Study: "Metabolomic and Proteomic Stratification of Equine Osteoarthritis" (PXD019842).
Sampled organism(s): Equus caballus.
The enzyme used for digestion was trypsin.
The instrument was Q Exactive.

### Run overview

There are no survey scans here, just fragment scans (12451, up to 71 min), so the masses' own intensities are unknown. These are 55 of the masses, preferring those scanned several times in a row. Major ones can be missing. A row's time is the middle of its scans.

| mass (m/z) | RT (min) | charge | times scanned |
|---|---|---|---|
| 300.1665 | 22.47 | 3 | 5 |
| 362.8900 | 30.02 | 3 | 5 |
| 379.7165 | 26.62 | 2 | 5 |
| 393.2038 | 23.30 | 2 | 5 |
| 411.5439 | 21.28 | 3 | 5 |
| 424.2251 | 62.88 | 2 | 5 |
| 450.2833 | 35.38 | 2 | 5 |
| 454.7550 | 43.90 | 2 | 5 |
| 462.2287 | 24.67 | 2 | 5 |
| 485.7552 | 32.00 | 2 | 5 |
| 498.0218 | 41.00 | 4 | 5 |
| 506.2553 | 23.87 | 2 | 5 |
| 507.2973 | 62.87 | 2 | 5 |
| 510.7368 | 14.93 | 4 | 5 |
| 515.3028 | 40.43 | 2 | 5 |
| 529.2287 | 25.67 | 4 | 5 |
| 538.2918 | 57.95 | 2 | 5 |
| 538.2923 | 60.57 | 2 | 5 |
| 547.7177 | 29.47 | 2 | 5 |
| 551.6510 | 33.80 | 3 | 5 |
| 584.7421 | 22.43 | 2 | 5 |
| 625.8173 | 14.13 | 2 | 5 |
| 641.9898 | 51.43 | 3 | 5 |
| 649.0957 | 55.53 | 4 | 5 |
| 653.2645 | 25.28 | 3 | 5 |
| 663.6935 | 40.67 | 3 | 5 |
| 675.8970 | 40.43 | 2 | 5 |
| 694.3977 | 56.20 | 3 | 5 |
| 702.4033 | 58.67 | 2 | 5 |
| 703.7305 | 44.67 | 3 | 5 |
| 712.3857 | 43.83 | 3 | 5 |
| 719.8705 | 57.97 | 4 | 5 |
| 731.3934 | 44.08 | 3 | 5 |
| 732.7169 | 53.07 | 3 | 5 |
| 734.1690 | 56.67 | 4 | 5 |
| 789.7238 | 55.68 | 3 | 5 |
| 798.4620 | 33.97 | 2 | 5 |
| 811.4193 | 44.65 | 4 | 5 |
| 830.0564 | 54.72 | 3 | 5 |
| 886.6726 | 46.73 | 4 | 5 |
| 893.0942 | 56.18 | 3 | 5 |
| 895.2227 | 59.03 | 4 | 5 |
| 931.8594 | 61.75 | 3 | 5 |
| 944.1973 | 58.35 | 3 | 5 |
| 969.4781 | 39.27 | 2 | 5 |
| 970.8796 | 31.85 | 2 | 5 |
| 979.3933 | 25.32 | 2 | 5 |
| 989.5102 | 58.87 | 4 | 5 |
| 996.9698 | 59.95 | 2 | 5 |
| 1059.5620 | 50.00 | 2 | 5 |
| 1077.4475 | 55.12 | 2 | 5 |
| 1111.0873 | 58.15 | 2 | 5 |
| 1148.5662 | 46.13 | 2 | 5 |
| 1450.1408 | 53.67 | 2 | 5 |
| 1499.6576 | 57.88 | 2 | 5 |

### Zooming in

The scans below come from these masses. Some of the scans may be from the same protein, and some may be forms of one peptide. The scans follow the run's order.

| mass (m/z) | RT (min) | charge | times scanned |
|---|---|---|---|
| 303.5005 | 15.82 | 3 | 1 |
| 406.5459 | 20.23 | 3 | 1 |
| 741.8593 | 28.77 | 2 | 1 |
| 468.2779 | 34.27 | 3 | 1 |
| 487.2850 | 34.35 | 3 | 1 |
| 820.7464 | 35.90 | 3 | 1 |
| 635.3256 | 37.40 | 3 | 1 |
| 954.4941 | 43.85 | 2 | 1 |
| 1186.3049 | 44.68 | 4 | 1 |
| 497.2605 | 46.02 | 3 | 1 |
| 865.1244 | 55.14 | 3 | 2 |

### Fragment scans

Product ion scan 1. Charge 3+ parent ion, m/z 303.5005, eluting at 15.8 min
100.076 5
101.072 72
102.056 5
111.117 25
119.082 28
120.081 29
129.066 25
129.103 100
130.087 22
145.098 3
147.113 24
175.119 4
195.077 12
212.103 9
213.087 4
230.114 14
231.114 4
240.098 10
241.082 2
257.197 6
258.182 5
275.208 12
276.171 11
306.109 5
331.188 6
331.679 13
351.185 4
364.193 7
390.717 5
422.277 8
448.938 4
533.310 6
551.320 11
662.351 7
Peaks accounted for:
ion	m/z
a2	101.07
imm. E	102.06
imm. F	120.08
b2	129.07
y1-18	129.10
y1-17	130.09
y1	147.11
b3-18	212.10
b3	230.11
y2-18	257.20
y2-17	258.18
y2	275.21
internal FK	276.17
y5-18^2+	331.19
y5-17^2+	331.68
y6^2+	390.72
y3	422.28
y4-18	533.31
y4	551.32
y5-17	662.35
Match: GATQEFKK, 0.99
Protein: Alpha-2-macroglobulin (A2M, F6RI47)

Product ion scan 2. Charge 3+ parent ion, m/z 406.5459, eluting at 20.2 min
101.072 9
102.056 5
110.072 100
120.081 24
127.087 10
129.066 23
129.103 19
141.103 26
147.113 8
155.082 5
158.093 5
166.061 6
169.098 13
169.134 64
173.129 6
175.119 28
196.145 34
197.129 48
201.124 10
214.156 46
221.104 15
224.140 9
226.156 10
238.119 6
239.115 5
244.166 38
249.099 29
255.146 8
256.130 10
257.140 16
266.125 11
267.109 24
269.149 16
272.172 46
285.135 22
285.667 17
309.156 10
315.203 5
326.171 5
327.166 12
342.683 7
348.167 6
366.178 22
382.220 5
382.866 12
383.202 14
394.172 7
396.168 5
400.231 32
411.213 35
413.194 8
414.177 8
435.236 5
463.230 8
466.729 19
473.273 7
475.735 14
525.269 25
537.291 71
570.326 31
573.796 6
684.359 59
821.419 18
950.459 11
Peaks accounted for:
ion	m/z
imm. Q	101.07
imm. E	102.06
imm. H	110.07
imm. F	120.08
a2	141.10
y1-17	158.09
b2	169.10
internal PV-28	169.13
y1	175.12
internal PV	197.13
internal EH-28	239.12
internal EH-18	249.10
y2-17	255.15
internal HF-28	257.14
internal HQ	266.13
internal EH	267.11
y4^2+	269.15
y2	272.17
internal HF	285.14
internal PVE	326.17
y5^2+	342.68
internal VEH-18	348.17
internal VEH	366.18
y3-18	382.22
y9^3+	382.87
y3-17	383.20
internal EHF-18	396.17
y3	400.23
y6^2+	411.21
internal FHQ	413.19
internal EHF	414.18
internal PVEH	463.23
y7-18^2+	466.73
y7^2+	475.74
y8^2+	525.27
y4	537.29
y9^2+	573.80
y5	684.36
y6	821.42
y7	950.46
Match: APVEHFHQPR, 0.99
Protein: Alpha-2-macroglobulin (A2M, F6RI47)

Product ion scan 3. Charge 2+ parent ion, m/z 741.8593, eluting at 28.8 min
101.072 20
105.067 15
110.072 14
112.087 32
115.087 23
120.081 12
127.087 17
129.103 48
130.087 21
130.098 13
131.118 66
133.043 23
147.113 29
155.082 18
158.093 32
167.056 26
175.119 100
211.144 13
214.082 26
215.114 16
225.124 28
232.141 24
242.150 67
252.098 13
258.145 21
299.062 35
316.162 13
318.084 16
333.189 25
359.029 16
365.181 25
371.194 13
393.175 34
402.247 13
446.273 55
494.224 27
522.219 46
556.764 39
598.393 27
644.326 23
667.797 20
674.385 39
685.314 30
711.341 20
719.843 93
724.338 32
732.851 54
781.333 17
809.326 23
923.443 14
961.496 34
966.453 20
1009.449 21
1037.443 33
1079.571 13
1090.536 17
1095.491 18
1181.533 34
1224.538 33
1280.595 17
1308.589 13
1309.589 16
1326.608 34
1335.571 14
Peaks accounted for:
ion	m/z
imm. Q	101.07
imm. R-17	112.09
y1-17	158.09
y1	175.12
y2-17	215.11
b2-17	225.12
y2	232.14
b2	242.15
y3-17	316.16
y3	333.19
a3	365.18
b3	393.18
y4	446.27
a4	494.22
b4	522.22
y6	674.39
y12^2+	685.31
parent-18^2+	732.85
a7	781.33
b7	809.33
y9	961.50
a9	1009.45
b9	1037.44
y10	1090.54
y11-17	1224.54
a12	1280.60
b12	1308.59
b12 iso1	1309.59
Match: IQEEGTEVELTGR with a sodium ion in place of a proton (+21.982 Da); the site is not settled, 0.90
Protein: Alpha-2-macroglobulin (A2M, F6RI47)

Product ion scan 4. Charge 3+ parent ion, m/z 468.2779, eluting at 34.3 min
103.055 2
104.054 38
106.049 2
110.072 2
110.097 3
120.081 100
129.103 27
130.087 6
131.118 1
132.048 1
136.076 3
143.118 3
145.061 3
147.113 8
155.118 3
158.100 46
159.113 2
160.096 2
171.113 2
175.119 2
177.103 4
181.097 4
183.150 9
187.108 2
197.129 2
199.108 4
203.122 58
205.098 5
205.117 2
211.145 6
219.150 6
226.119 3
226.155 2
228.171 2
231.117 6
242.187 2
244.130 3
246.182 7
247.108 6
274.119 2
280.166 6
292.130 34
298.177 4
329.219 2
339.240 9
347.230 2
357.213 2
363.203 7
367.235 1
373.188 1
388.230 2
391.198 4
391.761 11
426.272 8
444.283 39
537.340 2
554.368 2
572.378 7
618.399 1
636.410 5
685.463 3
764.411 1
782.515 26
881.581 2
Peaks accounted for:
ion	m/z
imm. M	104.05
imm. F	120.08
y1-18	129.10
y1-17	130.09
internal SG	145.06
y1	147.11
internal VS-28	159.11
internal PT-28	171.11
internal GF-28	177.10
internal PT-18	181.10
internal PL-28	183.15
internal VS	187.11
internal VP	197.13
internal PT	199.11
a2	203.12
internal GF	205.10
internal PL	211.15
internal VSG-18	226.12
internal KP	226.16
y2-18	228.17
b2	231.12
internal LK	242.19
internal VSG	244.13
y2	246.18
internal SGF-18	274.12
internal PTV-18	280.17
internal SGF	292.13
internal PTV	298.18
y3-18	329.22
internal PLK	339.24
y3	347.23
internal VSGF	391.20
y7^2+	391.76
y4-18	426.27
y4	444.28
internal PLKPT	537.34
y5-18	554.37
y5	572.38
internal PLKPTV	636.41
y6	685.46
y7	782.52
y8	881.58
Match: MVSGFVPLKPTVK, 0.99
Protein: Alpha-2-macroglobulin (A2M, F6RI47)

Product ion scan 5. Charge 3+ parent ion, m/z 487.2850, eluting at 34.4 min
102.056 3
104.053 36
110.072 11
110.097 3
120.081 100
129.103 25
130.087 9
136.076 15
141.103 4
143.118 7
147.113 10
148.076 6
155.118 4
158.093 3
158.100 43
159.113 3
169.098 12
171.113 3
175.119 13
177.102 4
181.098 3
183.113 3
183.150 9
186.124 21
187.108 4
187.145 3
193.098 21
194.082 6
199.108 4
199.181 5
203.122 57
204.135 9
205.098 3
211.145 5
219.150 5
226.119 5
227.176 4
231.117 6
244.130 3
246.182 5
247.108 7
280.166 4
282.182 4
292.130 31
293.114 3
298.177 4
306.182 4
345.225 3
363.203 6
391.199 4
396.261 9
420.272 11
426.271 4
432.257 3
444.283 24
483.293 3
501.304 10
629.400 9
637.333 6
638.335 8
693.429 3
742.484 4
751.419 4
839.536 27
Against scan 4, this peptide measures about 57.02 Da heavier. The peaks in common include scan 4's b2, y1, y2 and y4. Moved by the same mass, divided by the ion's charge: that scan's y5 to 629.40, y6 to 742.48, y7 to 839.54, y7^2+ to 420.27.
Peaks accounted for:
ion	m/z
imm. M	104.05
imm. F	120.08
y1-18	129.10
y1-17	130.09
y1	147.11
internal VS-28	159.11
internal VS-18	169.10
internal PT-28	171.11
internal GF-28	177.10
internal PT-18	181.10
internal PL-28	183.15
internal VS	187.11
internal PT	199.11
a2	203.12
internal GF	205.10
internal PL	211.15
internal VSG-18	226.12
b2	231.12
internal VSG	244.13
y2	246.18
internal PTV-18	280.17
internal SGF	292.13
internal PTV	298.18
internal VSGF	391.20
internal PLK(cam)	396.26
y7^2+	420.27
y4-18	426.27
y4	444.28
internal K(cam)PTV	483.29
y5	629.40
internal PLK(cam)PTV	693.43
y6	742.48
y7	839.54
Match: MVSGFVPLK(cam)PTVK, 0.75
Protein: Alpha-2-macroglobulin (A2M, F6RI47), if the peptide is right

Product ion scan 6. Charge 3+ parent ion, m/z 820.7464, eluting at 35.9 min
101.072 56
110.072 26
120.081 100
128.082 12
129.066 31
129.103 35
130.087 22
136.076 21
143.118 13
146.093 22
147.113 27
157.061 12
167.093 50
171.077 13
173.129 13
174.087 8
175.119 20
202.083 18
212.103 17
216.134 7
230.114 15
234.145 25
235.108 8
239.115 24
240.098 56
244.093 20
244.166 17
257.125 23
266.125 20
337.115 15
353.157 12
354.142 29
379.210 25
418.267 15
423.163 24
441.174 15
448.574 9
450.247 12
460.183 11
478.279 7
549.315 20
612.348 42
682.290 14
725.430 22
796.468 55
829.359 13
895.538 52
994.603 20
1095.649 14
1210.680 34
Peaks accounted for:
ion	m/z
a1	101.07
imm. H	110.07
imm. F	120.08
y1-18	129.10
y1-17	130.09
y1	147.11
internal NS-28	174.09
internal NS	202.08
internal TQ-18	212.10
y2-18	216.13
internal TQ	230.11
y2	234.15
internal FS	235.11
b2-18	239.12
b2-17	240.10
internal QD	244.09
b2	257.13
internal H(cam)A	266.13
b3-18	353.16
b3-17	354.14
internal ALH(cam)	379.21
y4	418.27
b4-17	441.17
internal ALH(cam)A	450.25
internal VALH(cam)	478.28
y5	612.35
b7-18	682.29
y6	725.43
y7	796.47
b8-18	829.36
y8	895.54
y9	994.60
y10	1095.65
y11	1210.68
Match: QQNSQGGFSSTQDTVVALH(cam)ALSK, 0.90
Protein: Alpha-2-macroglobulin (A2M, F6RI47)

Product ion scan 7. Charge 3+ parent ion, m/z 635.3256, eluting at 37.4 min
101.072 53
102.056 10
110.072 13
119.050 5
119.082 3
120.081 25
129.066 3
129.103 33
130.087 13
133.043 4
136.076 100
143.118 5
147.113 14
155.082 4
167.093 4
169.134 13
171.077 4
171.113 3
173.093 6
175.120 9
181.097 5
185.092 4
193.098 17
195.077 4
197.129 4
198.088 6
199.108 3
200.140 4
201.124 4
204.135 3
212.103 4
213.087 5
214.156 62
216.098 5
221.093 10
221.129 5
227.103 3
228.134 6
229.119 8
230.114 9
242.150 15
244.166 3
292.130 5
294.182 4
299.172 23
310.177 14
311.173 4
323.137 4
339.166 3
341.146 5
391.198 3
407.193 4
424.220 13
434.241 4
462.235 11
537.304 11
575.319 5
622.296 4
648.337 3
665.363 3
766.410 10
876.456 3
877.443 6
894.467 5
Peaks accounted for:
ion	m/z
a1	101.07
b1	129.07
y1-18	129.10
y1-17	130.09
imm. Y	136.08
internal IG-28	143.12
y1	147.11
internal IG	171.11
internal GY-28	193.10
internal NT-18	198.09
internal LN-28	200.14
internal QT-18	212.10
a2	214.16
internal NT	216.10
internal GY	221.09
internal LN	228.13
internal QT	230.11
b2	242.15
internal YQ	292.13
b3	299.17
y2	310.18
internal YLN	391.20
y3-17	407.19
y3	424.22
a4	434.24
b4	462.24
y4	537.30
b5	575.32
y5-17	648.34
y5	665.36
y6	766.41
y7-18	876.46
y7-17	877.44
y7	894.47
Match: (cam)-AIGYLNTGYQTQLNYK, 0.85
Protein: Alpha-2-macroglobulin (A2M, F6RI47)

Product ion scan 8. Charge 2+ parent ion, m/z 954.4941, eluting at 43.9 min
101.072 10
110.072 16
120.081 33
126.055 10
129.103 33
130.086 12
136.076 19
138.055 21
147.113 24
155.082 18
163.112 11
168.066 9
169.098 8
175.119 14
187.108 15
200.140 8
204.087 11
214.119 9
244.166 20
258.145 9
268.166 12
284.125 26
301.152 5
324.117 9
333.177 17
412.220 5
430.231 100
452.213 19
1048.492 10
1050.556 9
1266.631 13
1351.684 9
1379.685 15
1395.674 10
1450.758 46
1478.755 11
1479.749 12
Peaks accounted for:
ion	m/z
imm. F	120.08
y1-18	129.10
y1-17	130.09
y1	147.11
internal PG	155.08
b2-18	169.10
b2	187.11
internal VN	214.12
y2-18	258.15
b3-18	268.17
internal PGE	284.13
internal SVN	301.15
y3	333.18
y4-18	412.22
y4	430.23
b10	1048.49
y12	1266.63
a13	1351.68
b13	1379.69
y13	1395.67
a14	1450.76
b14	1478.76
b14 iso1	1479.75
Match: VSVNLEESPAFLAVPGEK with a sodium ion in place of a proton (+21.982 Da); the site is not settled, 0.40
Protein: Alpha-2-macroglobulin (A2M, F6RI47), if the peptide is right

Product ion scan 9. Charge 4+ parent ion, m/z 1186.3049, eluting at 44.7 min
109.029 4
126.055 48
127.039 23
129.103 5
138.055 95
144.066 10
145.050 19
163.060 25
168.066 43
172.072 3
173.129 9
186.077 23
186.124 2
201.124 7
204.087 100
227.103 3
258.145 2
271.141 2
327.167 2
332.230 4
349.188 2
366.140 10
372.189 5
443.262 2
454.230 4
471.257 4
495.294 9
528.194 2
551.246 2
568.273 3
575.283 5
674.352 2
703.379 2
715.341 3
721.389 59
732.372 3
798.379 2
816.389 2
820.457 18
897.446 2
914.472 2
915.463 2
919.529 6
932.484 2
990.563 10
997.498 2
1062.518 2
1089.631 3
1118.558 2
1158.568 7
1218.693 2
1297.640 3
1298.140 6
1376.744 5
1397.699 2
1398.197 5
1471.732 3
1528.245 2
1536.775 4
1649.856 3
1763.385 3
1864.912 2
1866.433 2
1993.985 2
Peaks accounted for:
ion	m/z
y1-18	129.10
oxonium HexNAc fragment	138.06
oxonium HexNAc fragment	144.07
oxonium HexNAc-2H2O	168.07
internal GN	172.07
a2	173.13
oxonium HexNAc-H2O	186.08
internal GK	186.12
b2	201.12
oxonium HexNAc	204.09
internal PE	227.10
b3	258.15
internal GNV	271.14
y3	332.23
internal YGK	349.19
oxonium HexHexNAc	366.14
b4	372.19
a5	443.26
b5-17	454.23
b5	471.26
y4	495.29
oxonium Hex2HexNAc	528.19
b6-17	568.27
internal PEYGK	575.28
y6-18	703.38
b7-17	715.34
y6	721.39
b7	732.37
b8-17	816.39
y7	820.46
b9-18	914.47
b9-17	915.46
y8	919.53
b9	932.48
y9	990.56
y18^2+	997.50
y10	1089.63
y20^2+	1118.56
y24^2+	1297.64
y24^2+ iso1	1298.14
y13	1376.74
y26^2+	1397.70
y26^2+ iso1	1398.20
y28^2+	1528.25
y14	1536.78
y15	1649.86
Y0^2+	1763.39
Y1^2+	1864.91
y18	1993.99
Match: SLGNVNFTVSAEALESQELC(cam)GTEVAVVPEYGKK plus an N-glycan near 1216 Da; its composition is open, 0.90
Protein: Alpha-2-macroglobulin (A2M, F6RI47)

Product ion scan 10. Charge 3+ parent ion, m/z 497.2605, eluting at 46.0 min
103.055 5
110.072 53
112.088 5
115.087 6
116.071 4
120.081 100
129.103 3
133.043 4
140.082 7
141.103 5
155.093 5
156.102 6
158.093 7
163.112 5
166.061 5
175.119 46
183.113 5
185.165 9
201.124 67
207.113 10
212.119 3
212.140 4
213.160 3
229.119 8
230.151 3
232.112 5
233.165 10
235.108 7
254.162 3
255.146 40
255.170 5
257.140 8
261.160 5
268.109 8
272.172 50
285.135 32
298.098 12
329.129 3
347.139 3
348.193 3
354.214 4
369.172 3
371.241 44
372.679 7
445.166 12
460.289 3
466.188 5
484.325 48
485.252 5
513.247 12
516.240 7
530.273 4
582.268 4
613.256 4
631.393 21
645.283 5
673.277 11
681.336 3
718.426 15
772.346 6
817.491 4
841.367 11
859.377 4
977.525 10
Peaks accounted for:
ion	m/z
imm. H	110.07
imm. R-17	112.09
imm. F	120.08
imm. C(cam)	133.04
y1-17	158.09
y1	175.12
internal IV-28	185.17
a2	201.12
internal SF-28	207.11
internal IV	213.16
b2	229.12
internal LF-28	233.17
internal SF	235.11
y2-18	254.16
y2-17	255.15
internal FH-28	257.14
internal LF	261.16
y2	272.17
internal FH	285.14
internal HC(cam)	298.10
internal C(cam)VS-18	329.13
internal C(cam)VS	347.14
a3	348.19
y3-17	354.21
y3	371.24
internal FHC(cam)	445.17
y4	484.33
a4	485.25
b4	513.25
y5	631.39
a5	645.28
b5	673.28
y6	718.43
b6	772.35
y7	817.49
b7-18	841.37
b7	859.38
y8	977.53
Match: DLFHC(cam)VSFIVPR, 0.99
Protein: Alpha-2-macroglobulin (A2M, F6RI47)

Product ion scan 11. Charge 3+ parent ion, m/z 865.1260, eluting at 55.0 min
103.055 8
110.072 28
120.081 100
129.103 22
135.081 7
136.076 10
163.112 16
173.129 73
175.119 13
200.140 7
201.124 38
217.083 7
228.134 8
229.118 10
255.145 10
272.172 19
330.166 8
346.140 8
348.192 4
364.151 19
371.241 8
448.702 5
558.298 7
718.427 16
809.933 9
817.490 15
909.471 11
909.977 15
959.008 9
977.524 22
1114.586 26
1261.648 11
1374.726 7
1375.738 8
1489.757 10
Compared with scan 10, this peptide measures about 1103.60 Da heavier. Recurring here: scan 10's y1, y2, y3, y6, y7 and y8.
Peaks accounted for:
ion	m/z
imm. H	110.07
imm. F	120.08
a2	173.13
y1	175.12
b2	201.12
internal TD	217.08
internal DL	229.12
y2-17	255.15
y2	272.17
internal TDL	330.17
internal FTD-18	346.14
b3	348.19
internal FTD	364.15
y3	371.24
y6	718.43
y7	817.49
y15^2+	909.47
y15^2+ iso1	909.98
y16^2+	959.01
y8	977.52
y9	1114.59
y10	1261.65
y11	1374.73
y11 iso1	1375.74
y12	1489.76
Match: SLFTDLVAEKDLFHC(cam)VSFIVPR, 0.99
Protein: Alpha-2-macroglobulin (A2M, F6RI47)

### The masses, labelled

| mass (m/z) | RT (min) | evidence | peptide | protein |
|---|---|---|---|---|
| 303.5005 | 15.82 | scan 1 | GATQEFKK | A2M |
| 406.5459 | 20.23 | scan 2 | APVEHFHQPR | A2M |
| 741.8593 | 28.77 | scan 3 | IQEEGTEVELTGR, carrying a sodium ion in place of a proton (+21.982 Da) at an undetermined site | A2M |
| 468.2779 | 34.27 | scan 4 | MVSGFVPLKPTVK | A2M |
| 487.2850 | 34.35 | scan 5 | MVSGFVPLK(cam)PTVK (uncertain) | A2M, if the peptide is right |
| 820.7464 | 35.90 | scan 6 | QQNSQGGFSSTQDTVVALH(cam)ALSK | A2M |
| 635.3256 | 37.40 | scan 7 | (cam)-AIGYLNTGYQTQLNYK | A2M |
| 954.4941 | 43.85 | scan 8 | VSVNLEESPAFLAVPGEK and a sodium ion in place of a proton (+21.982 Da), position not fixed by the fragments (only a guess) | A2M, if the peptide is right |
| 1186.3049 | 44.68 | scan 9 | SLGNVNFTVSAEALESQELC(cam)GTEVAVVPEYGKK with an N-glycan of about 1216 Da, composition not settled | A2M |
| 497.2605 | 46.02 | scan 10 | DLFHC(cam)VSFIVPR | A2M |
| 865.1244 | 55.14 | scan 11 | SLFTDLVAEKDLFHC(cam)VSFIVPR | A2M |

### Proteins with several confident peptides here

- Scans 1, 2, 3, 4, 6, 7, 9, 10 and 11: 9 peptides of Alpha-2-macroglobulin (A2M, F6RI47). These scans cover residues 72-93, 109-116, 326-338, 867-899, 1007-1022, 1194-1203, 1244-1266 and 1387-1399 of its 1476 residues. Scans 5 and 8 may belong here too.